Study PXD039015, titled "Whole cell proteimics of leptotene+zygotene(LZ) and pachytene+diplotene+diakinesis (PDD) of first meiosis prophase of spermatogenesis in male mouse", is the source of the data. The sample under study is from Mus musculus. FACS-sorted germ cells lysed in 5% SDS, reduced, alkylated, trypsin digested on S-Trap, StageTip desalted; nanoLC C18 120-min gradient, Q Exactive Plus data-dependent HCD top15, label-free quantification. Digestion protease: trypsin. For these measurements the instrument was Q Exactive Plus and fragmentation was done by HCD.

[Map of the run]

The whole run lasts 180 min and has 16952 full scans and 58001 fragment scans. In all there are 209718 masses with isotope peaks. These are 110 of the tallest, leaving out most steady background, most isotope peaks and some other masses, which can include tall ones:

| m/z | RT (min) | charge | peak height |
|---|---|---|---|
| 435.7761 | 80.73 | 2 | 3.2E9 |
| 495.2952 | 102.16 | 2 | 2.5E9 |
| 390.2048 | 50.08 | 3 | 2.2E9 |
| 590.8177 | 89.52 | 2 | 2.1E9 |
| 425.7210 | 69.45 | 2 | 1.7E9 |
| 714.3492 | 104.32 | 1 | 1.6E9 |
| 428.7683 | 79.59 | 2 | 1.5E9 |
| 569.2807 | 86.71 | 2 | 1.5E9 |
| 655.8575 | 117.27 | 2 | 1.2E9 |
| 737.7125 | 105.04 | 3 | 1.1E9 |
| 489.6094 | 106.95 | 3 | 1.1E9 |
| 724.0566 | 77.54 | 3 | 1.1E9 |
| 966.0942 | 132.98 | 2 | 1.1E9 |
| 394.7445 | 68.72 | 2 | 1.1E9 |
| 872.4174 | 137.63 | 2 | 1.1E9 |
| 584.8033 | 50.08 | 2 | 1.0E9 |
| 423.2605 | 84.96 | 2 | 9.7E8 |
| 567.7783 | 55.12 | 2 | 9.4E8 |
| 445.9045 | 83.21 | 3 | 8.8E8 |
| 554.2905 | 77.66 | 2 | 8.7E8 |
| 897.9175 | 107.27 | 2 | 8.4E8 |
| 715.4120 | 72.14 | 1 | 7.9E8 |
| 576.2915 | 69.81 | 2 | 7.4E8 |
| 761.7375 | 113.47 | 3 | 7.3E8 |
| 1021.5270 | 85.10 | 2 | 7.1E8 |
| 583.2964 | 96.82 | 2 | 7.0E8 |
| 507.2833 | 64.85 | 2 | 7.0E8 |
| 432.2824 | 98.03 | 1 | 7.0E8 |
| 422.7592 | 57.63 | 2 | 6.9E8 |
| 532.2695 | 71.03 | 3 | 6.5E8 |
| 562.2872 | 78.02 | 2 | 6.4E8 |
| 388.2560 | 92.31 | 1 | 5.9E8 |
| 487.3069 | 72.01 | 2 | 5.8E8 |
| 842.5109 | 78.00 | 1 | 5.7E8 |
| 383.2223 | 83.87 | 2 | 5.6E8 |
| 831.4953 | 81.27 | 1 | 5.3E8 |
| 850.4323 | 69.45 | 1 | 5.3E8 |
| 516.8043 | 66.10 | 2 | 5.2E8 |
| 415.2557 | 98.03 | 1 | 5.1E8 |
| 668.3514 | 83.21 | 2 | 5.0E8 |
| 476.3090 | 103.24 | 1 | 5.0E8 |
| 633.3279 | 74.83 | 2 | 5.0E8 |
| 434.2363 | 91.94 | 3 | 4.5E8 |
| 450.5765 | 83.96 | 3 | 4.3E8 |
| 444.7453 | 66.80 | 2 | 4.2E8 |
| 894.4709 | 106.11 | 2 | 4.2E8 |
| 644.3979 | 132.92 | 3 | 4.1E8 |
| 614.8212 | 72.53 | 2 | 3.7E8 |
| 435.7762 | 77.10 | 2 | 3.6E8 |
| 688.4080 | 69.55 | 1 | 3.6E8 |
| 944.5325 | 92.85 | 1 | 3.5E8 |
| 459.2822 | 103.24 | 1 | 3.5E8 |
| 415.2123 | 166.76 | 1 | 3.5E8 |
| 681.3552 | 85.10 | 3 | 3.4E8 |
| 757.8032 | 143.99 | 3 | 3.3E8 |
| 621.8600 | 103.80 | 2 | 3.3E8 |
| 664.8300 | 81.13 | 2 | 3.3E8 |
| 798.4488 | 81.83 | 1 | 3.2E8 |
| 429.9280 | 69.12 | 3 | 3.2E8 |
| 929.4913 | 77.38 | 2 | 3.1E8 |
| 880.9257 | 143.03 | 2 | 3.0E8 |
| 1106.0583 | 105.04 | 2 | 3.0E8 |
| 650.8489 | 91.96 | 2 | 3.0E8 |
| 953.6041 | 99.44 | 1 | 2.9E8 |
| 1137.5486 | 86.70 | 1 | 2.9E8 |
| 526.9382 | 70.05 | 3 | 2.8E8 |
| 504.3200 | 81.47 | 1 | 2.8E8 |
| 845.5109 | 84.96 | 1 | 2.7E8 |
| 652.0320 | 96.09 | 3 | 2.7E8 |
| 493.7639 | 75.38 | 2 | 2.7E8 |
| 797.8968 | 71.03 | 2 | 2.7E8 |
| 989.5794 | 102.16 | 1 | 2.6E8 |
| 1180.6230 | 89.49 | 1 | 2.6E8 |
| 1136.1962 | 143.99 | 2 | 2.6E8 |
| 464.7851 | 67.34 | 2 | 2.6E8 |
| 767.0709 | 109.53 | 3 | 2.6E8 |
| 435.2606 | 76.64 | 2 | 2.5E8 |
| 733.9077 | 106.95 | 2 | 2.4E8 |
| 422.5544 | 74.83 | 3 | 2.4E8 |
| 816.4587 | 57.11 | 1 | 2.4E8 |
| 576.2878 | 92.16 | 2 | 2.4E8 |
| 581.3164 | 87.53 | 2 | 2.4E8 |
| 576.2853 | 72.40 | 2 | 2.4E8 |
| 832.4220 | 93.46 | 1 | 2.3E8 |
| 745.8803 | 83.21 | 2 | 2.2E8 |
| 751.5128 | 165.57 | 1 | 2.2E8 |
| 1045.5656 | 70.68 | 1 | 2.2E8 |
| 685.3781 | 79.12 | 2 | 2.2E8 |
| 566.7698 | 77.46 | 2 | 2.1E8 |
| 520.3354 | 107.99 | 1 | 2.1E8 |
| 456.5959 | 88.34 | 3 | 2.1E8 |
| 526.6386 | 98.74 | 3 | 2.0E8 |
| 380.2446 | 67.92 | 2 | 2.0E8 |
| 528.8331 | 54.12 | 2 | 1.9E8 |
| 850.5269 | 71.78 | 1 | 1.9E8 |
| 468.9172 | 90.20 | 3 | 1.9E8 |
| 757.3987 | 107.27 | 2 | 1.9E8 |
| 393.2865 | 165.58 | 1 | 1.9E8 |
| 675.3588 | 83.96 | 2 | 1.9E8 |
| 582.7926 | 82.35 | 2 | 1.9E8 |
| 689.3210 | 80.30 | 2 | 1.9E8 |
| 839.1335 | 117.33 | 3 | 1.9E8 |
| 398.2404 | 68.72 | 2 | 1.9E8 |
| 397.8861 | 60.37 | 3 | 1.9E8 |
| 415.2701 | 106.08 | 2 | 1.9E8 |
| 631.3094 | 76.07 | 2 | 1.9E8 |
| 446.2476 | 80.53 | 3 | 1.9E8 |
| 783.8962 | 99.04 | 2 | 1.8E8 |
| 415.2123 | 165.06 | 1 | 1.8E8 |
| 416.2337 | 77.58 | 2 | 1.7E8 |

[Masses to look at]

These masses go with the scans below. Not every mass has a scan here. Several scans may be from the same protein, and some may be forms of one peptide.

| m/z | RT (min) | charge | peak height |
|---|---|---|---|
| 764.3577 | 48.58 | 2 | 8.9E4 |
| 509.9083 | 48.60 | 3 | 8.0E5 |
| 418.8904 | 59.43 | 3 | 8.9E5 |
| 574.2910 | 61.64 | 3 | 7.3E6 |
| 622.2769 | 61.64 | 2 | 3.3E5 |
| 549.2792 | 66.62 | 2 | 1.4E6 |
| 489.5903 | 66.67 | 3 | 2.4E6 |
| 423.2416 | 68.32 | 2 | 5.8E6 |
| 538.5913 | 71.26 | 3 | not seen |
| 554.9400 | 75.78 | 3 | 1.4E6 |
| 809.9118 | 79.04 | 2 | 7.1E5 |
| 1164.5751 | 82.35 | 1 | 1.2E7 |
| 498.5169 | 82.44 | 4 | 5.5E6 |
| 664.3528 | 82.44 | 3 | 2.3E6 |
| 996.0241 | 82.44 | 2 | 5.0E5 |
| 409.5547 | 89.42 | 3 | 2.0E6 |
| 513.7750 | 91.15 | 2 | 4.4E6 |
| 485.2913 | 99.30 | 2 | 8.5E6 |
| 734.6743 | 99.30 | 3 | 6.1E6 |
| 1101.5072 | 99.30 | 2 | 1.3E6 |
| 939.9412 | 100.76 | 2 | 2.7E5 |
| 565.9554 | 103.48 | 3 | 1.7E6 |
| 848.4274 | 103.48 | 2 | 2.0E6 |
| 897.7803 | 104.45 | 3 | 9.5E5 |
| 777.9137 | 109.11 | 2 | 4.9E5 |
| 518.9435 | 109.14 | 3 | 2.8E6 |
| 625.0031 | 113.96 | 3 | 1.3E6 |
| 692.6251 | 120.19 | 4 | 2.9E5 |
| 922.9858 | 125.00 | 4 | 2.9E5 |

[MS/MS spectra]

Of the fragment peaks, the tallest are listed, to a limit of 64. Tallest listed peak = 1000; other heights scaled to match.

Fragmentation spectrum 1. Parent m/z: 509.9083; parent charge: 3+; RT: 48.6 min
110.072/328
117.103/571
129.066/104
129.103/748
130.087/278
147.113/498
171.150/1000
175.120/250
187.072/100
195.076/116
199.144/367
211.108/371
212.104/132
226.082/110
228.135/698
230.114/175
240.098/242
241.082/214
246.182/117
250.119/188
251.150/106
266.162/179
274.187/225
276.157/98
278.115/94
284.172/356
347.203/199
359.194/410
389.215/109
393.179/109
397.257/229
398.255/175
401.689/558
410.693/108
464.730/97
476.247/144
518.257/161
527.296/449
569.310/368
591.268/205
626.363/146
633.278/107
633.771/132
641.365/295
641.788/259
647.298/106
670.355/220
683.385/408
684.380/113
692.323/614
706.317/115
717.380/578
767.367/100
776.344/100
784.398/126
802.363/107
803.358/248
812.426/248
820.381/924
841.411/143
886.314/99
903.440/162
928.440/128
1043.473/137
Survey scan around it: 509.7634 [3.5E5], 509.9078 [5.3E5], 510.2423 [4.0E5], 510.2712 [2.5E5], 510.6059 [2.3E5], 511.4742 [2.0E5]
Leading candidate: VQQEDSGNTGDIHK
Estimated confidence: very strong
Competing matches: none
Protein: Protein TASOR (Tasor, Q69ZR9)
Fragment matches: [(147.113, "y1"), (284.172, "y2"), (397.257, "y3"), (569.310, "y5"), (670.355, "y6"), (784.398, "y7"), (841.411, "y8"), (928.440, "y9"), (464.730, "y9++"), (1043.473, "y10"), (228.135, "b2"), (129.103, "y1-H2O"), (130.087, "y1-NH3"), (266.162, "y2-H2O"), (767.367, "y7-NH3"), (641.788, "y12-H2O++"), (706.317, "y13-NH3++"), (211.108, "b2-NH3"), (110.072, "imm(H)")]
Apparently also in the isolation window: VVQTDETAR/2 at m/z 509.76, with y1 175.120, b2 199.144, y3 347.203, y4 476.247, y6 692.323, y7 820.381

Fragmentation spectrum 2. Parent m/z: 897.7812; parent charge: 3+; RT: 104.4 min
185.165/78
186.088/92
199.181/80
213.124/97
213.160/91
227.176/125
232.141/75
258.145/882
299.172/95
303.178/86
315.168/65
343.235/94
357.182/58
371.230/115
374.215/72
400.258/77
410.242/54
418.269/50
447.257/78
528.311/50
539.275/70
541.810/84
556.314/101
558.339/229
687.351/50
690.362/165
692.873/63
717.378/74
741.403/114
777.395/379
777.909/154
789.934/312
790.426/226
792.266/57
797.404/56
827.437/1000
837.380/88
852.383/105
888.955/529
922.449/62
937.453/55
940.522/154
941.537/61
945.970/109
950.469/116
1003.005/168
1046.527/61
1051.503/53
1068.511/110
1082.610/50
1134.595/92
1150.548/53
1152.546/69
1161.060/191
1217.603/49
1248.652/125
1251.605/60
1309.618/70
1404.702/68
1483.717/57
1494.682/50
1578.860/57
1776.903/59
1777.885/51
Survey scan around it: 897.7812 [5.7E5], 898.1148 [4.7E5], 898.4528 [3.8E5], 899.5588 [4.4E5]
Leading candidate: SGLLGQMNNPSTSGVNGHLPGDALAAGR
Estimated confidence: very strong
Competing matches: none
Protein: Mediator of RNA polymerase II transcription subunit 4 (Med4, Q9CQA5)
Fragment matches: [(232.141, "y2"), (303.178, "y3"), (374.215, "y4"), (558.339, "y6"), (827.437, "y9"), (940.522, "y10"), (1134.595, "y12"), (1248.652, "y13"), (1776.903, "y19"), (888.955, "y19++"), (945.970, "y20++"), (1003.005, "y21++"), (1068.511, "y22++"), (1161.060, "y24++"), (1217.603, "y25++"), (258.145, "b3"), (371.230, "b4"), (556.314, "b6"), (687.351, "b7"), (937.453, "y20-NH3++"), (1152.546, "y24-NH3++"), (410.242, "b5-H2O"), (1150.548, "b24-H2O++"), (343.235, "a4"), (528.311, "a6"), (186.088, "internal GQ"), (199.181, "internal LL-CO"), (227.176, "internal LL"), (299.172, "internal LGQ")]

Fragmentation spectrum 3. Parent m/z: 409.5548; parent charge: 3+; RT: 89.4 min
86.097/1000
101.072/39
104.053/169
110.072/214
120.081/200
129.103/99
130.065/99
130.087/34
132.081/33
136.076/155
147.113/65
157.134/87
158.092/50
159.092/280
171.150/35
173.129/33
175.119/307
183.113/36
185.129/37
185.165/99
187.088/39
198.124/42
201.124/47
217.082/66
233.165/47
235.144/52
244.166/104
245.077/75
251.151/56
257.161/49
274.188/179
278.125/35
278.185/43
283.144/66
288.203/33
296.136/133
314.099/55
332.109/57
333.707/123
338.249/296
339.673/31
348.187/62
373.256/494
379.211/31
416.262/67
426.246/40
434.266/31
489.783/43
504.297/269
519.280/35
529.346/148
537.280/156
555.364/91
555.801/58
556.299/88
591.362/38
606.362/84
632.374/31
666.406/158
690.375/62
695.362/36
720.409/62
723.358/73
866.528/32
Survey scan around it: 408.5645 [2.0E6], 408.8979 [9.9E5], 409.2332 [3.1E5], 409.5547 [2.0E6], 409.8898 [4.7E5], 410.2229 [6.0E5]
Leading candidate: SAHLQWMVVR
Estimated confidence: very strong
Competing matches: none
Protein: Large ribosomal subunit protein eL28 (Rpl28, P41105)
Fragment matches: [(175.119, "y1"), (274.188, "y2"), (373.256, "y3"), (504.297, "y4"), (690.375, "y5"), (296.136, "b3"), (537.280, "b5"), (723.358, "b6"), (158.092, "y1-NH3"), (257.161, "y2-NH3"), (278.125, "b3-H2O"), (695.362, "a6"), (251.151, "internal HL"), (379.211, "internal HLQ"), (86.097, "imm(L/I)"), (101.072, "imm(Q)"), (104.053, "imm(M)"), (110.072, "imm(H)"), (159.092, "imm(W)")]

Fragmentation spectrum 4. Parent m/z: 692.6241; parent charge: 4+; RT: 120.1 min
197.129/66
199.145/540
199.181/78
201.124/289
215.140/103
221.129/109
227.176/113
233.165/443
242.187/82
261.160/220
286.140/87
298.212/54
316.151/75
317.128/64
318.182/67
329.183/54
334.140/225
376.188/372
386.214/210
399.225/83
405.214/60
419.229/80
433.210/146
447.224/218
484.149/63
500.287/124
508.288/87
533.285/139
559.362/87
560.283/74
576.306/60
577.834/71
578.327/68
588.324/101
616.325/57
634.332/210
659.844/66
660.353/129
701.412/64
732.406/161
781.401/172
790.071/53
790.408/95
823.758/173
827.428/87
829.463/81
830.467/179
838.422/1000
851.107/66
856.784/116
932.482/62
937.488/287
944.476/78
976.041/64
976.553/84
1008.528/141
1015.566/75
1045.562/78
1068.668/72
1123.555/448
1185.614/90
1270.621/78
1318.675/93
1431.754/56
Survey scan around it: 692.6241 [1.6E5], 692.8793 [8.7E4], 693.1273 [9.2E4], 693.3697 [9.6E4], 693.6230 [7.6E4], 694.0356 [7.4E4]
Leading candidate: VVVTGDNMGHVILLSTDGKELWNLR picked at isotope +1
Estimated confidence: strong
Competing matches: none
Protein: DNA damage-binding protein 2 (Ddb2, Q99J79)
Fragment matches: [(588.324, "y4"), (701.412, "y5"), (1015.566, "y8"), (508.288, "y8++"), (616.325, "y10++"), (1318.675, "y11"), (659.844, "y11++"), (1431.754, "y12"), (829.463, "y14++"), (976.041, "y17++"), (790.071, "y21+++"), (823.758, "y22+++"), (856.784, "y23+++"), (199.145, "b2"), (298.212, "b3"), (790.408, "y21+++ 13C")]

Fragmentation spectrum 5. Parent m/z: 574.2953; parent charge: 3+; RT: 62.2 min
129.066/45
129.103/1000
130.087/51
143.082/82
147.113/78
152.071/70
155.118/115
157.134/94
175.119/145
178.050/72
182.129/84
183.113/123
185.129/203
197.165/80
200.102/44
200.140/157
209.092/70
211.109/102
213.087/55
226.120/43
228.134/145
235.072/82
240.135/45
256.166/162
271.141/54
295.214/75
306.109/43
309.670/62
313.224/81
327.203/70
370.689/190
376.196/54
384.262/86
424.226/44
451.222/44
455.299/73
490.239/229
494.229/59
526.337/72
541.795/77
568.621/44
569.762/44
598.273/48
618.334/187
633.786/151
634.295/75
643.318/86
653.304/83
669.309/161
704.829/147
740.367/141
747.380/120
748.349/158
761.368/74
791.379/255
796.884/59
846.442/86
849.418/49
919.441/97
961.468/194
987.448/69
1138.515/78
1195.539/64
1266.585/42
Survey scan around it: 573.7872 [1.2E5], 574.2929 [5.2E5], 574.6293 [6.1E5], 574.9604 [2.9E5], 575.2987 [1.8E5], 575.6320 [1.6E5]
Leading candidate: KAVESLM[+15.9949]AANEEKER
Estimated confidence: strong
Competing matches: none
Protein: Liprin-beta-1 (Ppfibp1, Q8C8U0)
Fragment matches: [(175.119, "y1"), (761.368, "y13++"), (796.884, "y14++"), (200.140, "b2"), (846.442, "b8"), (182.129, "b2-H2O"), (183.113, "b2-NH3"), (568.621, "p-NH3+++")]

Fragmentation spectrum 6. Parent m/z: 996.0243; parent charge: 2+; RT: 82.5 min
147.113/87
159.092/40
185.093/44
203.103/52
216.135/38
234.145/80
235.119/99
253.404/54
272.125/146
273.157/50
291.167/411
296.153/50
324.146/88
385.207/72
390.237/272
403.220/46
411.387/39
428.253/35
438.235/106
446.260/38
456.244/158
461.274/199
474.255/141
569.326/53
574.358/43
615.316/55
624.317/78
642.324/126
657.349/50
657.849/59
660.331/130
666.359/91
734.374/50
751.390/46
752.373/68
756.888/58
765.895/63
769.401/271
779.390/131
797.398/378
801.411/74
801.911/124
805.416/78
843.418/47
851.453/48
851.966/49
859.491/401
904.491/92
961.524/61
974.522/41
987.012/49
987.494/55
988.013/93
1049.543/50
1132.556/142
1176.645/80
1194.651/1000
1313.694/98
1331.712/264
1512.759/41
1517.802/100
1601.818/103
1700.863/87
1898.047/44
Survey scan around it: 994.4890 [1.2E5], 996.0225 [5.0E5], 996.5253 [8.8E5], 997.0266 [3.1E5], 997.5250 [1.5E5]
Leading candidate: TTSLAWHPTHPSTLAVGSK
Estimated confidence: very strong
Competing matches: none
Protein: DNA damage-binding protein 2 (Ddb2, Q99J79)
Fragment matches: [(147.113, "y1"), (234.145, "y2"), (291.167, "y3"), (390.237, "y4"), (461.274, "y5"), (574.358, "y6"), (859.491, "y9"), (1194.651, "y12"), (1331.712, "y13"), (666.359, "y13++"), (1517.802, "y14"), (851.453, "y16++"), (203.103, "b2"), (403.220, "b4"), (474.255, "b5"), (660.331, "b6"), (797.398, "b7"), (1132.556, "b10"), (765.895, "b14++"), (1601.818, "b15"), (801.411, "b15++"), (216.135, "y2-H2O"), (273.157, "y3-H2O"), (1176.645, "y12-H2O"), (1313.694, "y13-H2O"), (657.349, "y13-H2O++"), (657.849, "y13-NH3++"), (185.093, "b2-H2O"), (272.125, "b3-H2O"), (385.207, "b4-H2O"), (456.244, "b5-H2O"), (642.324, "b6-H2O"), (779.390, "b7-H2O"), (1512.759, "b14-H2O"), (756.888, "b14-H2O++"), (446.260, "a5"), (769.401, "a7"), (987.012, "p-H2O++"), (235.119, "internal HP"), (296.153, "internal WH-CO"), (324.146, "internal WH"), (159.092, "imm(W)"), (801.911, "b15++ 13C")]

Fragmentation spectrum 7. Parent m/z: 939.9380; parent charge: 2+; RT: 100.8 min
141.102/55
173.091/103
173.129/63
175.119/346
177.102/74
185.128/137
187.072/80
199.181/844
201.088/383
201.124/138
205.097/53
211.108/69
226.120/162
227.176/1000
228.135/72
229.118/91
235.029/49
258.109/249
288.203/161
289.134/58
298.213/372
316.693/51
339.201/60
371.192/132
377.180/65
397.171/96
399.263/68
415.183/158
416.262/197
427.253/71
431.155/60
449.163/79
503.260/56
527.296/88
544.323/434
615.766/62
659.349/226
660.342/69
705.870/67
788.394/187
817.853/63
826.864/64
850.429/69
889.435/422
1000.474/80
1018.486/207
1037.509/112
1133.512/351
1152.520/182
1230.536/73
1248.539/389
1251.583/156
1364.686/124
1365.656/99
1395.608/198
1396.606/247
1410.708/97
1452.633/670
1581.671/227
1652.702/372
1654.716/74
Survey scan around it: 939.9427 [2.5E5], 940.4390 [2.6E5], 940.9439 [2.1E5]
Leading candidate: LLAEGFDDETEDQQLR
Estimated confidence: strong
Competing matches: none
Protein: AP-4 complex subunit epsilon-1 (Ap4e1, Q80V94)
Fragment matches: [(175.119, "y1"), (288.203, "y2"), (416.262, "y3"), (544.323, "y4"), (659.349, "y5"), (788.394, "y6"), (889.435, "y7"), (1018.486, "y8"), (1133.512, "y9"), (1248.539, "y10"), (1395.608, "y11"), (1452.633, "y12"), (1581.671, "y13"), (1652.702, "y14"), (826.864, "y14++"), (227.176, "b2"), (298.213, "b3"), (427.253, "b4"), (527.296, "y4-NH3"), (1000.474, "y8-H2O"), (1230.536, "y10-H2O"), (615.766, "y10-H2O++"), (817.853, "y14-H2O++"), (199.181, "a2"), (399.263, "a4"), (173.091, "internal AE-CO"), (177.102, "internal GF-CO"), (185.128, "internal LA"), (187.072, "internal EG"), (201.088, "internal AE"), (205.097, "internal GF"), (258.109, "internal AEG"), (371.192, "internal LAEG"), (1396.606, "y11 13C")]

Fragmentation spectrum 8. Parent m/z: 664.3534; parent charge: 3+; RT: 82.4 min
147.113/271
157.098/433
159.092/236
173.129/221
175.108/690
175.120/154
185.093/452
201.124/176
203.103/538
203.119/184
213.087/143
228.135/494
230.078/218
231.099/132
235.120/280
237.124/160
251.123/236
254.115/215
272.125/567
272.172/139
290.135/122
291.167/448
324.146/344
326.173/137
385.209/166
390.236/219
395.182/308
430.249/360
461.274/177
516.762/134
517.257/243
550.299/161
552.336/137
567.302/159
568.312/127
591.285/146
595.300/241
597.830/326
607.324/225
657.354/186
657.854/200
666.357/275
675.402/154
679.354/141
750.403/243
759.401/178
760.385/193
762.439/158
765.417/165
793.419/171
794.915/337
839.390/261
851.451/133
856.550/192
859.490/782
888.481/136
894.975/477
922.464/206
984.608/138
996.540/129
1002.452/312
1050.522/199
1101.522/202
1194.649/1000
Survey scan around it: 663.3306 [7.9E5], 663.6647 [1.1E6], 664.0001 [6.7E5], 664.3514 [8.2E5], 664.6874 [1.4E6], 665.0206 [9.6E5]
The same neutral mass as scan 6, at another charge and at about the same time. Shared peaks include scan 6's y1, y3, y4, y5, y9, y12, y13++ and y16++.
Leading candidate: TTSLAWHPTHPSTLAVGSK
Estimated confidence: very strong
Competing matches: none
Protein: DNA damage-binding protein 2 (Ddb2, Q99J79)
Fragment matches: [(147.113, "y1"), (291.167, "y3"), (390.236, "y4"), (461.274, "y5"), (675.402, "y7"), (762.439, "y8"), (859.490, "y9"), (430.249, "y9++"), (996.540, "y10"), (1194.649, "y12"), (597.830, "y12++"), (666.357, "y13++"), (759.401, "y14++"), (794.915, "y15++"), (851.451, "y16++"), (894.975, "y17++"), (203.103, "b2"), (290.135, "b3"), (657.354, "y13-H2O++"), (185.093, "b2-H2O"), (272.125, "b3-H2O"), (385.209, "b4-H2O"), (175.108, "a2"), (157.098, "internal VG"), (173.129, "internal SL-CO"), (201.124, "internal SL"), (228.135, "internal AVG"), (235.120, "internal HP"), (324.146, "internal WH"), (395.182, "internal AWH"), (159.092, "imm(W)"), (657.854, "y13-H2O++ 13C")]

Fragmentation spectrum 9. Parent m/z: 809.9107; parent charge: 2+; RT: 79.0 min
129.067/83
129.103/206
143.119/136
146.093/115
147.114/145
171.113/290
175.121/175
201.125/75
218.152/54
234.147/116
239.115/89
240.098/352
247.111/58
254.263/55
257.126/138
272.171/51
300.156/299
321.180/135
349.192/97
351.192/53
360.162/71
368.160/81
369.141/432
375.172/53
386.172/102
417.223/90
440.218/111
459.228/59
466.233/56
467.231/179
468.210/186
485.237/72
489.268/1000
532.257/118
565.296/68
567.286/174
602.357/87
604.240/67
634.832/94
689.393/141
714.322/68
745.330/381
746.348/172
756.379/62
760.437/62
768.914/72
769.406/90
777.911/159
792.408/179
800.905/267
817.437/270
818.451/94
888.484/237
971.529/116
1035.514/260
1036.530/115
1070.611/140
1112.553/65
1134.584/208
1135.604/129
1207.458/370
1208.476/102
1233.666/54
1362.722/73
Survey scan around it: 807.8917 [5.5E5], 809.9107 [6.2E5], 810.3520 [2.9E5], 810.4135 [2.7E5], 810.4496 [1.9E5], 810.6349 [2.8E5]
Leading candidate: QQEVVM[+15.9949]AGASLPASSK
Estimated confidence: very strong
Competing matches: none
Protein: Golgi resident protein GCP60 (Acbd3, Q8BMP6)
Fragment matches: [(147.114, "y1"), (234.147, "y2"), (321.180, "y3"), (489.268, "y5"), (602.357, "y6"), (689.393, "y7"), (760.437, "y8"), (817.437, "y9"), (888.484, "y10"), (1035.514, "y11"), (1134.584, "y12"), (1233.666, "y13"), (1362.722, "y14"), (257.126, "b2"), (386.172, "b3"), (485.237, "b4"), (129.103, "y1-H2O"), (971.529, "y11-CH4SO"), (239.115, "b2-H2O"), (240.098, "b2-NH3"), (368.160, "b3-H2O"), (369.141, "b3-NH3"), (467.231, "b4-H2O"), (468.210, "b4-NH3"), (567.286, "b5-NH3"), (714.322, "b6-NH3"), (1112.553, "b11-H2O"), (777.911, "p-CH4SO++"), (800.905, "p-H2O++"), (129.067, "internal AG"), (201.125, "internal SL"), (247.111, "internal VM[+15.9949]"), (375.172, "internal VM[+15.9949]AG"), (417.223, "internal VVM[+15.9949]A")]

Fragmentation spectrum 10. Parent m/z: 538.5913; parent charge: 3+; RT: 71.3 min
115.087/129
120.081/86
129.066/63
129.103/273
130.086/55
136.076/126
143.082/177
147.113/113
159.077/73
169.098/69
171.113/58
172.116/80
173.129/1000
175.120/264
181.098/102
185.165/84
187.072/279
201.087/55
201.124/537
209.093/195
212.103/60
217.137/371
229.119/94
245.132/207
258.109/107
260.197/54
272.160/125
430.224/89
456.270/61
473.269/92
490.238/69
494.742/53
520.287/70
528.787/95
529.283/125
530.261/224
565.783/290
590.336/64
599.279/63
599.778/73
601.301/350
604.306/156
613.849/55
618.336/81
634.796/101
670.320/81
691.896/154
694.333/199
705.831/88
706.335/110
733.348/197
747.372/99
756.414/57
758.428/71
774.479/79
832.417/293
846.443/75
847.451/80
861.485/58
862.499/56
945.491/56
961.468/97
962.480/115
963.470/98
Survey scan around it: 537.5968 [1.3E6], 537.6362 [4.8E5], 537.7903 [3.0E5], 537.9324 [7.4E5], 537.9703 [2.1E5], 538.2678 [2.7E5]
Leading candidate: EPGEAAAEGAAEEARR
Estimated confidence: strong
Competing matches: none
Protein: Golgi resident protein GCP60 (Acbd3, Q8BMP6)
Fragment matches: [(175.120, "y1"), (430.224, "y8++"), (494.742, "y9++"), (530.261, "y10++"), (565.783, "y11++"), (601.301, "y12++"), (694.333, "y14++"), (209.093, "b2-H2O")]

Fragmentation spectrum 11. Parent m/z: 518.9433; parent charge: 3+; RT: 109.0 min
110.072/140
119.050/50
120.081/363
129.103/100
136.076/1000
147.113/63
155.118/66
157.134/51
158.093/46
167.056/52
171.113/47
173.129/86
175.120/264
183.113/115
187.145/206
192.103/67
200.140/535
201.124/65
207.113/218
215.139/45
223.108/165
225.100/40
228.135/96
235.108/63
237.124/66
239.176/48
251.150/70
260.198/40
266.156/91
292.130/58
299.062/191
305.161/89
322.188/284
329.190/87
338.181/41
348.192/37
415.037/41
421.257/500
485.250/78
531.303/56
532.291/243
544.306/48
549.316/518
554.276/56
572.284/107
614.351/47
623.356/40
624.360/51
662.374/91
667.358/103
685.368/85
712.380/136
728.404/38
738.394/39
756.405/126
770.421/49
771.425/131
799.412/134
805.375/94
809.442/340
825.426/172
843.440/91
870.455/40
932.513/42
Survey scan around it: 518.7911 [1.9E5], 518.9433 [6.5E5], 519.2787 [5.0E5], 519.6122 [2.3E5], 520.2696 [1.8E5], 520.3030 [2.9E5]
Leading candidate: SFLHSLASYQVFR
Estimated confidence: very strong
Competing matches: none
Protein: DNA damage-binding protein 2 (Ddb2, Q99J79)
Fragment matches: [(175.120, "y1"), (322.188, "y2"), (421.257, "y3"), (549.316, "y4"), (712.380, "y5"), (799.412, "y6"), (870.455, "y7"), (235.108, "b2"), (348.192, "b3"), (485.250, "b4"), (572.284, "b5"), (685.368, "b6"), (756.405, "b7"), (843.440, "b8"), (158.093, "y1-NH3"), (305.161, "y2-NH3"), (531.303, "y4-H2O"), (532.291, "y4-NH3"), (554.276, "b5-H2O"), (667.358, "b6-H2O"), (738.394, "b7-H2O"), (825.426, "b8-H2O"), (207.113, "a2"), (173.129, "internal SL-CO"), (183.113, "internal SL-H2O"), (200.140, "internal QV-CO"), (201.124, "internal SL"), (225.100, "internal HS"), (228.135, "internal QV"), (251.150, "internal LH"), (292.130, "internal YQ"), (338.181, "internal LHS"), (110.072, "imm(H)"), (120.081, "imm(F)"), (136.076, "imm(Y)")]

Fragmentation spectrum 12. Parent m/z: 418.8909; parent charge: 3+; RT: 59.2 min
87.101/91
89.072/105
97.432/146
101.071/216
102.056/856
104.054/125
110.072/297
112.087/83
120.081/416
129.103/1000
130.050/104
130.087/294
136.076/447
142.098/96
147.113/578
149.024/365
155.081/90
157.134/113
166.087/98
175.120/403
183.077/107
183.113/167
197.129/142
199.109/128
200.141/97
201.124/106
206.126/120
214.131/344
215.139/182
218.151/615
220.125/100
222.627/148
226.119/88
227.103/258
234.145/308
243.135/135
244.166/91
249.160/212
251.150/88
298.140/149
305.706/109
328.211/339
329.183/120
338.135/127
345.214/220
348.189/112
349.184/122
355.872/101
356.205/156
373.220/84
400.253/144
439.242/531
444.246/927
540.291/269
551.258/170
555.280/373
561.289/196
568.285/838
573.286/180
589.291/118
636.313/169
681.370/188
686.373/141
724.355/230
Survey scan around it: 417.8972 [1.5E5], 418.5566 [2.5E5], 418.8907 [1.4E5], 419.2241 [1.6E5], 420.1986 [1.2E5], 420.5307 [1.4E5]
Leading candidate: RGPQELEPEAK picked at isotope +1
Estimated confidence: very strong
Competing matches: none
Protein: DNA damage-binding protein 2 (Ddb2, Q99J79)
Fragment matches: [(147.113, "y1"), (218.151, "y2"), (444.246, "y4"), (222.627, "y4++"), (573.286, "y5"), (686.373, "y6"), (214.131, "b2"), (439.242, "b4"), (220.125, "b4++"), (568.285, "b5"), (681.370, "b6"), (129.103, "y1-H2O"), (130.087, "y1-NH3"), (200.141, "y2-H2O"), (201.124, "y2-NH3"), (329.183, "y3-H2O"), (555.280, "y5-H2O"), (551.258, "b5-NH3"), (540.291, "a5"), (298.140, "internal PEA"), (101.071, "imm(Q)"), (102.056, "imm(E)"), (112.087, "imm(R-NH3)")]

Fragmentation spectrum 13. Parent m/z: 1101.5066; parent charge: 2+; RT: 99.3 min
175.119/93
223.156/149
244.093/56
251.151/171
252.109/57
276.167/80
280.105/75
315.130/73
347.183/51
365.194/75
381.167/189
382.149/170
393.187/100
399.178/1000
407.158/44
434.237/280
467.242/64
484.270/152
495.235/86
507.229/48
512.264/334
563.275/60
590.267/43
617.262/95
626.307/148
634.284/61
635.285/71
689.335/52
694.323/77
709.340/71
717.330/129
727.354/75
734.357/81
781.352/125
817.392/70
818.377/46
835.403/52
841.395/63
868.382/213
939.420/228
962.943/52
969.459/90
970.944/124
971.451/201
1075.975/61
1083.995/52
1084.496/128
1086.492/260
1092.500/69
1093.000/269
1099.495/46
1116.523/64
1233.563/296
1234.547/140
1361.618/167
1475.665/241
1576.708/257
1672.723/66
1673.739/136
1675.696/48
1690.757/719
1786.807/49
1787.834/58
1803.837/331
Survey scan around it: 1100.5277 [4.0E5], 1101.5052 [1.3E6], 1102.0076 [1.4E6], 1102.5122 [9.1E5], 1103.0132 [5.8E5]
Leading candidate: FNHLNTNQFFASSMEGTTR
Estimated confidence: very strong
Competing matches: none
Protein: DNA damage-binding protein 2 (Ddb2, Q99J79)
Fragment matches: [(175.119, "y1"), (276.167, "y2"), (434.237, "y4"), (563.275, "y5"), (694.323, "y6"), (781.352, "y7"), (868.382, "y8"), (939.420, "y9"), (1086.492, "y10"), (1233.563, "y11"), (1361.618, "y12"), (1475.665, "y13"), (1576.708, "y14"), (1690.757, "y15"), (1803.837, "y16"), (970.944, "y17++"), (399.178, "b3"), (512.264, "b4"), (626.307, "b5"), (727.354, "b6"), (841.395, "b7"), (969.459, "b8"), (1116.523, "b9"), (1673.739, "y15-NH3"), (1786.807, "y16-NH3"), (381.167, "b3-H2O"), (382.149, "b3-NH3"), (495.235, "b4-NH3"), (709.340, "b6-H2O"), (1099.495, "b9-NH3"), (484.270, "a4"), (1092.500, "p-H2O++"), (1093.000, "p-NH3++"), (223.156, "internal HL-CO"), (251.151, "internal HL"), (252.109, "internal NH"), (365.194, "internal NHL"), (971.451, "y17++ 13C")]

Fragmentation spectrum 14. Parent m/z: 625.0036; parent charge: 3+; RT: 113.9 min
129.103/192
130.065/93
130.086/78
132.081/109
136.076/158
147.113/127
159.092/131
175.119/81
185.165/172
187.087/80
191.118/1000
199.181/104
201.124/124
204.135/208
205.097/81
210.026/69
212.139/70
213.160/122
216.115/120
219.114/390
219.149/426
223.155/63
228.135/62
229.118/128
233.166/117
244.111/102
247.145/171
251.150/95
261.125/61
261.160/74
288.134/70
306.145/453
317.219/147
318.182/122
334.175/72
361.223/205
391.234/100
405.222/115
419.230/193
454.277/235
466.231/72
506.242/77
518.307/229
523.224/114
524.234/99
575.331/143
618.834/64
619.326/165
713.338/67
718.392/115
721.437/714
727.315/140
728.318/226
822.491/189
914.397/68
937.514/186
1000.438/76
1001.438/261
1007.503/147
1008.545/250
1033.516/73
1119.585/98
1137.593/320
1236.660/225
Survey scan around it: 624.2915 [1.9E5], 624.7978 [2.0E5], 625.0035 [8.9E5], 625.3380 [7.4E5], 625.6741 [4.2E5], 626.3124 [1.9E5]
Leading candidate: AFTGFIVEADTPGIHIGK
Estimated confidence: very strong
Competing matches: none
Protein: Medium-chain specific acyl-CoA dehydrogenase, mitochondrial (Acadm, P45952)
Fragment matches: [(147.113, "y1"), (204.135, "y2"), (317.219, "y3"), (454.277, "y4"), (721.437, "y7"), (361.223, "y7++"), (822.491, "y8"), (937.514, "y9"), (1008.545, "y10"), (1137.593, "y11"), (1236.660, "y12"), (618.834, "y12++"), (219.114, "b2"), (129.103, "y1-H2O"), (130.086, "y1-NH3"), (1119.585, "y11-H2O"), (506.242, "b5-H2O"), (718.392, "b7-H2O"), (191.118, "a2"), (619.326, "p-NH3+++"), (185.165, "internal IV-CO"), (201.124, "internal VE-CO"), (205.097, "internal GF"), (213.160, "internal IV"), (223.155, "internal IH-CO"), (229.118, "internal VE"), (233.166, "internal FI-CO"), (251.150, "internal IH"), (261.160, "internal FI"), (288.134, "internal FTG-H2O"), (306.145, "internal FTG"), (318.182, "internal GFI"), (405.222, "internal PGIH"), (419.230, "internal TGFI"), (518.307, "internal PGIHI"), (575.331, "internal PGIHIG")]

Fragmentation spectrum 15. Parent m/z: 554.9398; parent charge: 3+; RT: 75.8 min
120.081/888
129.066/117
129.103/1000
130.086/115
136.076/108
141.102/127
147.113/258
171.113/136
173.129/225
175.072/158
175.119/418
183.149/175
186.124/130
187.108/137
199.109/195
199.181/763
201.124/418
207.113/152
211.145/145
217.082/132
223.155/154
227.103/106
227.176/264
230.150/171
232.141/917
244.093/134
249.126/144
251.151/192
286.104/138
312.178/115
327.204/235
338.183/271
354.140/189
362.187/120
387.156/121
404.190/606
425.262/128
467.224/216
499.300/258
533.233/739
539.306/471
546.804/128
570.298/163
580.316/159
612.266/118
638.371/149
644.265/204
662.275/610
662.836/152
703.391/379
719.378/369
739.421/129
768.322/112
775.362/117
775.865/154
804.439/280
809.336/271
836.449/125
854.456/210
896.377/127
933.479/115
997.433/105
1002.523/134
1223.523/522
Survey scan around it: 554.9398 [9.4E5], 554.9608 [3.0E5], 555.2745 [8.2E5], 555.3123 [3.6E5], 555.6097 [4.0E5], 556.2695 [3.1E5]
Leading candidate: LPTKPETSFEEGDGR
Estimated confidence: very strong
Competing matches: none
Protein: Liprin-beta-1 (Ppfibp1, Q8C8U0)
Fragment matches: [(175.119, "y1"), (232.141, "y2"), (404.190, "y4"), (533.233, "y5"), (662.275, "y6"), (809.336, "y7"), (896.377, "y8"), (997.433, "y9"), (1223.523, "y11"), (612.266, "y11++"), (775.362, "y14++"), (211.145, "b2"), (854.456, "b8"), (644.265, "y6-H2O"), (836.449, "b8-H2O"), (183.149, "a2"), (327.204, "internal PTK"), (120.081, "imm(F)"), (775.865, "y14++ 13C")]

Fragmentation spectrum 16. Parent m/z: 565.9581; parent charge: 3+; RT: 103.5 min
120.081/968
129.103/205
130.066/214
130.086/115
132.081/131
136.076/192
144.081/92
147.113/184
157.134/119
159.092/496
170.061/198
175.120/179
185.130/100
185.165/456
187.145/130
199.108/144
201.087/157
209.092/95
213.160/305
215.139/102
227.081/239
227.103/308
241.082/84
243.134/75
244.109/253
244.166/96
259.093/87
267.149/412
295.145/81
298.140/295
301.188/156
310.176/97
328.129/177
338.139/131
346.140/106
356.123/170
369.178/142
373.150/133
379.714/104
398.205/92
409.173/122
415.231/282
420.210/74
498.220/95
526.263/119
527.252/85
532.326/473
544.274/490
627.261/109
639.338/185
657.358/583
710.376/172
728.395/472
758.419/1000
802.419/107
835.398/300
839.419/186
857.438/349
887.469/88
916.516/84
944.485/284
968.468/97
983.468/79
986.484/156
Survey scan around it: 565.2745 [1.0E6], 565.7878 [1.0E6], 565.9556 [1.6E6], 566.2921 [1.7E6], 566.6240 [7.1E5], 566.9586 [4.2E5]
Leading candidate: VLEPEAAEEALENGPK
Estimated confidence: strong
Competing matches: none
Protein: Golgi resident protein GCP60 (Acbd3, Q8BMP6)
Fragment matches: [(147.113, "y1"), (244.166, "y2"), (301.188, "y3"), (415.231, "y4"), (544.274, "y5"), (657.358, "y6"), (728.395, "y7"), (857.438, "y8"), (986.484, "y9"), (213.160, "b2"), (639.338, "b6"), (710.376, "b7"), (839.419, "b8"), (968.468, "b9"), (129.103, "y1-H2O"), (130.086, "y1-NH3"), (398.205, "y4-NH3"), (526.263, "y5-H2O"), (527.252, "y5-NH3"), (185.165, "a2"), (298.140, "internal PEA"), (369.178, "internal PEAA"), (498.220, "internal PEAAE"), (627.261, "internal PEAAEE")]

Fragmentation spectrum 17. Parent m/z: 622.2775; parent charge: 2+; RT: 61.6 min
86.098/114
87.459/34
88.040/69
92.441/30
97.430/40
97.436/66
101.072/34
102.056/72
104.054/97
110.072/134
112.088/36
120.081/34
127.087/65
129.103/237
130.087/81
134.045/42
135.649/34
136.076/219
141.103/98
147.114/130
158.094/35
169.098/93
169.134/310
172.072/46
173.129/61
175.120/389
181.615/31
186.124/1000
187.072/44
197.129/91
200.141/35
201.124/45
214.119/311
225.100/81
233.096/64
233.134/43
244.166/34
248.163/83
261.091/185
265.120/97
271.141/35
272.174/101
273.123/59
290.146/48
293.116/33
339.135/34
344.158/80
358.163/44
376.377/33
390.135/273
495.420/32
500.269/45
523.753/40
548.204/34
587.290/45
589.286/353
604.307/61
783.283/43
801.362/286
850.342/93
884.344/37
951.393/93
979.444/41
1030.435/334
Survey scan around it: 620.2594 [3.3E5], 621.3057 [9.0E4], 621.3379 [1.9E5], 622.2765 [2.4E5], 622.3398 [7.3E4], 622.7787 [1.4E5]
Leading candidate: NVGGDPDPEDTK
Estimated confidence: very strong
Competing matches: none
Protein: Protein TASOR (Tasor, Q69ZR9)
Fragment matches: [(147.114, "y1"), (248.163, "y2"), (589.286, "y5"), (801.362, "y7"), (1030.435, "y10"), (214.119, "b2"), (271.141, "b3"), (129.103, "y1-H2O"), (130.087, "y1-NH3"), (186.124, "a2"), (88.040, "imm(D)"), (102.056, "imm(E)")]

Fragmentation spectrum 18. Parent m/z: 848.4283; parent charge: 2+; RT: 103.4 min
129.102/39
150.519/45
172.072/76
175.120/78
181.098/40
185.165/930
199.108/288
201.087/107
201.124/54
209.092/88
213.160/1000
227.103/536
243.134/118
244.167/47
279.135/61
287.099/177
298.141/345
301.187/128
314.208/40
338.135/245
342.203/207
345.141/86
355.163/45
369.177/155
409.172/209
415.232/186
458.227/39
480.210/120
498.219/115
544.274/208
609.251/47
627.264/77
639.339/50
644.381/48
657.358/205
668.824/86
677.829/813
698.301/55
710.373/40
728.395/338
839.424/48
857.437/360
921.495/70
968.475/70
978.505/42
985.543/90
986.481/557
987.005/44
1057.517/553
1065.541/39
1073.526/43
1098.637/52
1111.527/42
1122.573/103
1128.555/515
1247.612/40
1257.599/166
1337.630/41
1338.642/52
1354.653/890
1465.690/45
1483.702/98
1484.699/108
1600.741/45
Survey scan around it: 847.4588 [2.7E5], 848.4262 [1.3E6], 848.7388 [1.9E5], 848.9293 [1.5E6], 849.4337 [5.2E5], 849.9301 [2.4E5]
Same neutral mass as scan 16, at another charge and at about the same time. The peaks in common include scan 16's y2, y3, y4, y5, y6, y7, y8 and y9.
Leading candidate: VLEPEAAEEALENGPK
Estimated confidence: very strong
Competing matches: none
Protein: Golgi resident protein GCP60 (Acbd3, Q8BMP6)
Fragment matches: [(244.167, "y2"), (301.187, "y3"), (415.232, "y4"), (544.274, "y5"), (657.358, "y6"), (728.395, "y7"), (857.437, "y8"), (986.481, "y9"), (1057.517, "y10"), (1128.555, "y11"), (1257.599, "y12"), (1354.653, "y13"), (677.829, "y13++"), (1483.702, "y14"), (213.160, "b2"), (342.203, "b3"), (639.339, "b6"), (710.373, "b7"), (839.424, "b8"), (129.102, "y1-H2O"), (1111.527, "y11-NH3"), (1337.630, "y13-NH3"), (668.824, "y13-H2O++"), (1465.690, "y14-H2O"), (185.165, "a2"), (314.208, "a3"), (172.072, "internal NG"), (199.108, "internal EP-CO"), (201.087, "internal EA"), (209.092, "internal EP-H2O"), (227.103, "internal EP"), (243.134, "internal LE"), (298.141, "internal PEA"), (369.177, "internal PEAA"), (498.219, "internal PEAAE"), (627.264, "internal PEAAEE"), (1338.642, "y13-NH3 13C"), (1484.699, "y14 13C")]

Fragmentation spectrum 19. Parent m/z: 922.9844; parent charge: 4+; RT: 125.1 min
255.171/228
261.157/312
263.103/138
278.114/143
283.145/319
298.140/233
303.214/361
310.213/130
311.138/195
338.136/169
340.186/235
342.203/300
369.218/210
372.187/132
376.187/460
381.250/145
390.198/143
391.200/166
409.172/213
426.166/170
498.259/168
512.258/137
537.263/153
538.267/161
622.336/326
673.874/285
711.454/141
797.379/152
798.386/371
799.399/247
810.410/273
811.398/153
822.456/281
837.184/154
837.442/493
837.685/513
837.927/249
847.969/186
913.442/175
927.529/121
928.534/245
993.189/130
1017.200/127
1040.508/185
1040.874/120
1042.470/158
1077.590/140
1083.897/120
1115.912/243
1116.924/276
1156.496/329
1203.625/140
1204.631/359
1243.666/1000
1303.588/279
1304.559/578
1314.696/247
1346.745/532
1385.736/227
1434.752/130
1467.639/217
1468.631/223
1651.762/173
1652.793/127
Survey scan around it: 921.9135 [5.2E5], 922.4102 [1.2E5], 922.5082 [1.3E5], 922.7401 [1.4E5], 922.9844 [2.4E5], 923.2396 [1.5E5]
Leading candidate: VLEPEAAEEALEN[+0.9840]GPKDSLPVIAAPSMWTRPQIK picked at isotope +1
Estimated confidence: moderate
Competing matches: VLEPEAAEEALENGPKDSLPVIAAPSMWTRPQIK picked at isotope +2 - very weak
A deamidated peptide is hard to tell from a heavier isotope of the unmodified one.
Protein: Golgi resident protein GCP60 (Acbd3, Q8BMP6)
Fragment matches for the first candidate: [(928.534, "y7"), (1243.666, "y10"), (622.336, "y10++"), (1314.696, "y11"), (1385.736, "y12"), (847.969, "y15++"), (1017.200, "y28+++"), (1040.874, "y29+++"), (1083.897, "y30+++"), (342.203, "b3")]

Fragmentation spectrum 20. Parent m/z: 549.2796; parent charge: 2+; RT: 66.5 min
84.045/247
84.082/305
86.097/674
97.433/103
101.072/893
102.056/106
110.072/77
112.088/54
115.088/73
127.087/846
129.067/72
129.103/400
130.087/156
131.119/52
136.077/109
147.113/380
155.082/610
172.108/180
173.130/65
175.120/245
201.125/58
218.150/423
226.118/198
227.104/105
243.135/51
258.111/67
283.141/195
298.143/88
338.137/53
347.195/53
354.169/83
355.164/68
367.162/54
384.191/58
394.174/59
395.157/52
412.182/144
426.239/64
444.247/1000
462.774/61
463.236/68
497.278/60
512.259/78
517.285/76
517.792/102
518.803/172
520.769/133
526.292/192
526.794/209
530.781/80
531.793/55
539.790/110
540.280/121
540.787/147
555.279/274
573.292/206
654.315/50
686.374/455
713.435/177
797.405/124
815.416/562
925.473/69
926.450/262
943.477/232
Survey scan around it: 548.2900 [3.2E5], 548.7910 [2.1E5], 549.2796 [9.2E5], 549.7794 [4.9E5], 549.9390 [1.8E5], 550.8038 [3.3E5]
Leading candidate: GPQELEPEAK
Estimated confidence: very strong
Competing matches: none
Protein: DNA damage-binding protein 2 (Ddb2, Q99J79)
Fragment matches: [(147.113, "y1"), (218.150, "y2"), (347.195, "y3"), (444.247, "y4"), (573.292, "y5"), (686.374, "y6"), (815.416, "y7"), (943.477, "y8"), (520.769, "y9++"), (155.082, "b2"), (283.141, "b3"), (412.182, "b4"), (654.315, "b6"), (129.103, "y1-H2O"), (130.087, "y1-NH3"), (201.125, "y2-NH3"), (426.239, "y4-H2O"), (555.279, "y5-H2O"), (797.405, "y7-H2O"), (925.473, "y8-H2O"), (926.450, "y8-NH3"), (463.236, "y8-H2O++"), (512.259, "y9-NH3++"), (394.174, "b4-H2O"), (395.157, "b4-NH3"), (127.087, "a2"), (384.191, "a4"), (226.118, "internal PQ"), (227.104, "internal EP"), (243.135, "internal EL"), (258.111, "internal QE"), (298.143, "internal PEA"), (355.164, "internal PQE"), (84.045, "imm(E-H2O)"), (84.082, "imm(K-NH3)"), (86.097, "imm(L/I)"), (101.072, "imm(Q)"), (102.056, "imm(E)")]

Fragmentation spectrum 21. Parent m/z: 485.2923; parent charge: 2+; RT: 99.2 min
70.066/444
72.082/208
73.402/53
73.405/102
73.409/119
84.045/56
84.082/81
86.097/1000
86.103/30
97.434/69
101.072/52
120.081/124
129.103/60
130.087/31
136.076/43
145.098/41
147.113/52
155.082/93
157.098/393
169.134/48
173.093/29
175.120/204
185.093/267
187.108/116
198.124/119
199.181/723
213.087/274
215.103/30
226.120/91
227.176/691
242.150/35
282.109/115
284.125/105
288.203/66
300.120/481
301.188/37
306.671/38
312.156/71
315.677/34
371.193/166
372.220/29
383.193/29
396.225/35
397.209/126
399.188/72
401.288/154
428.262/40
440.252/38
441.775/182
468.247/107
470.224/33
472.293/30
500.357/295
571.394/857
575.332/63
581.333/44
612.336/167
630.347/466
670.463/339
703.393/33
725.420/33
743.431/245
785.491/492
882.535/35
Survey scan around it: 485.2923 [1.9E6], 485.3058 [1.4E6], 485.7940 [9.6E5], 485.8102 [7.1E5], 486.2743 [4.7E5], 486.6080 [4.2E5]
Leading candidate: SPDVAVLLR
Estimated confidence: very strong
Competing matches: none
Protein: DNA damage-binding protein 2 (Ddb2, Q99J79)
Fragment matches: [(175.120, "y1"), (288.203, "y2"), (401.288, "y3"), (500.357, "y4"), (571.394, "y5"), (670.463, "y6"), (785.491, "y7"), (882.535, "y8"), (441.775, "y8++"), (185.093, "b2"), (300.120, "b3"), (399.188, "b4"), (470.224, "b5"), (282.109, "b3-H2O"), (157.098, "a2"), (371.193, "a4"), (187.108, "internal DV-CO"), (199.181, "internal LL-CO"), (213.087, "internal PD"), (215.103, "internal DV"), (227.176, "internal LL"), (312.156, "internal PDV"), (383.193, "internal PDVA"), (70.066, "imm(P)"), (72.082, "imm(V)"), (86.097, "imm(L/I)")]

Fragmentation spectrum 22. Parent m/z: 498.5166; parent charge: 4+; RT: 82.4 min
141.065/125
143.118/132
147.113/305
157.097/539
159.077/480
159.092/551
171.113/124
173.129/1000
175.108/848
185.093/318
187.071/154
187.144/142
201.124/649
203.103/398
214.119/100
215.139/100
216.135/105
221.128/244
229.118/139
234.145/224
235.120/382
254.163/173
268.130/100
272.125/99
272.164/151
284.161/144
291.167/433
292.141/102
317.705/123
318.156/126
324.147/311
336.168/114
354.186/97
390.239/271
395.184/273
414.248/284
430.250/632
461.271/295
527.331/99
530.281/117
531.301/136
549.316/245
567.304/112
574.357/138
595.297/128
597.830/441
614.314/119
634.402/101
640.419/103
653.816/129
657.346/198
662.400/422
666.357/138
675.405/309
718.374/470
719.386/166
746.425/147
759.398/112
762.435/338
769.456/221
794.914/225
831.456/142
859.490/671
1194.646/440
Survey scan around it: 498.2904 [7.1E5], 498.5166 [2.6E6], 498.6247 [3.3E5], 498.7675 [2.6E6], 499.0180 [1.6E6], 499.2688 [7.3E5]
Same neutral mass as scan 8, at another charge and at about the same time. Recurring here: scan 8's y8, y9, y9++, y12, y12++, y13++, y14++ and y15++.
Leading candidate: TTSLAWHPTHPSTLAVGSK
Estimated confidence: very strong
Competing matches: none
Protein: DNA damage-binding protein 2 (Ddb2, Q99J79)
Fragment matches: [(147.113, "y1"), (234.145, "y2"), (291.167, "y3"), (390.239, "y4"), (461.271, "y5"), (574.357, "y6"), (675.405, "y7"), (762.435, "y8"), (859.490, "y9"), (430.250, "y9++"), (1194.646, "y12"), (597.830, "y12++"), (666.357, "y13++"), (759.398, "y14++"), (794.914, "y15++"), (530.281, "y15+++"), (203.103, "b2"), (216.135, "y2-H2O"), (657.346, "y13-H2O++"), (185.093, "b2-H2O"), (272.125, "b3-H2O"), (175.108, "a2"), (143.118, "internal AV-CO"), (157.097, "internal VG"), (171.113, "internal AV"), (173.129, "internal SL-CO"), (187.144, "internal TL-CO"), (201.124, "internal SL"), (215.139, "internal TL"), (235.120, "internal HP"), (318.156, "internal HPT-H2O"), (324.147, "internal WH"), (336.168, "internal HPT"), (395.184, "internal AWH"), (159.092, "imm(W)")]

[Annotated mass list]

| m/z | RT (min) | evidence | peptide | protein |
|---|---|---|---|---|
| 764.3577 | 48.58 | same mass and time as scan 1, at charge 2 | VQQEDSGNTGDIHK | Tasor |
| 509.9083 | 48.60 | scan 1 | VQQEDSGNTGDIHK | Tasor |
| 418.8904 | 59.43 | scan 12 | RGPQELEPEAK picked at isotope +1 | Ddb2 |
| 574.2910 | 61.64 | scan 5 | KAVESLM[+15.9949]AANEEKER | Ppfibp1 |
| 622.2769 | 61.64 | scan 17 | NVGGDPDPEDTK | Tasor |
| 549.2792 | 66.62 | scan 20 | GPQELEPEAK | Ddb2 |
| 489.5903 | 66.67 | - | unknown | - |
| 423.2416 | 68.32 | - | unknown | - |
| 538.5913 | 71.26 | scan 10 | EPGEAAAEGAAEEARR | Acbd3 |
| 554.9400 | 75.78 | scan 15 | LPTKPETSFEEGDGR | Ppfibp1 |
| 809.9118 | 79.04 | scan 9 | QQEVVM[+15.9949]AGASLPASSK | Acbd3 |
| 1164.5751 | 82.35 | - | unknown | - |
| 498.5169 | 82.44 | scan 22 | TTSLAWHPTHPSTLAVGSK | Ddb2 |
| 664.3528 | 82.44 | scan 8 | TTSLAWHPTHPSTLAVGSK | Ddb2 |
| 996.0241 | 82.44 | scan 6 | TTSLAWHPTHPSTLAVGSK | Ddb2 |
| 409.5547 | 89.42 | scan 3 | SAHLQWMVVR | Rpl28 |
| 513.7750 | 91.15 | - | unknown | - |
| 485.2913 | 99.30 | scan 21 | SPDVAVLLR | Ddb2 |
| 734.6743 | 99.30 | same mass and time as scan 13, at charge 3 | FNHLNTNQFFASSMEGTTR | Ddb2 |
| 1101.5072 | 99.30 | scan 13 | FNHLNTNQFFASSMEGTTR | Ddb2 |
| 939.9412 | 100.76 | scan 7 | LLAEGFDDETEDQQLR | Ap4e1 |
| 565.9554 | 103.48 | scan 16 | VLEPEAAEEALENGPK | Acbd3 |
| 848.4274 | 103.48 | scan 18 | VLEPEAAEEALENGPK | Acbd3 |
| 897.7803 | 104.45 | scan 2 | SGLLGQMNNPSTSGVNGHLPGDALAAGR | Med4 |
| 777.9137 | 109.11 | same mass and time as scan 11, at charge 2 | SFLHSLASYQVFR | Ddb2 |
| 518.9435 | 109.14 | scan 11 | SFLHSLASYQVFR | Ddb2 |
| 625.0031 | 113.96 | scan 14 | AFTGFIVEADTPGIHIGK | Acadm |
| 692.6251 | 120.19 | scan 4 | VVVTGDNMGHVILLSTDGKELWNLR picked at isotope +1 | Ddb2 |
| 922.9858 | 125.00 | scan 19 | VLEPEAAEEALEN[+0.9840]GPKDSLPVIAAPSMWTRPQIK picked at isotope +1 (uncertain) | Acbd3 |

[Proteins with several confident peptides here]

- Scans 1 and 17: 2 peptides of Protein TASOR (Tasor, Q69ZR9). These scans cover residues 689-700 and 750-763 of its 1610 residues.
- Scans 4, 6, 8, 11, 12, 13, 20, 21 and 22: 7 peptides of DNA damage-binding protein 2 (Ddb2, Q99J79). These scans cover residues 12-20, 25-35, 93-105, 114-132, 164-182 and 215-239 of its 432 residues.
- Scans 5 and 15: 2 peptides of Liprin-beta-1 (Ppfibp1, Q8C8U0). These scans cover residues 279-293 and 396-410 of its 969 residues.
- Scans 9, 10, 16, 18 and 19: 4 peptides of Golgi resident protein GCP60 (Acbd3, Q8BMP6). These scans cover residues 56-71, 304-319 and 345-378 of its 525 residues.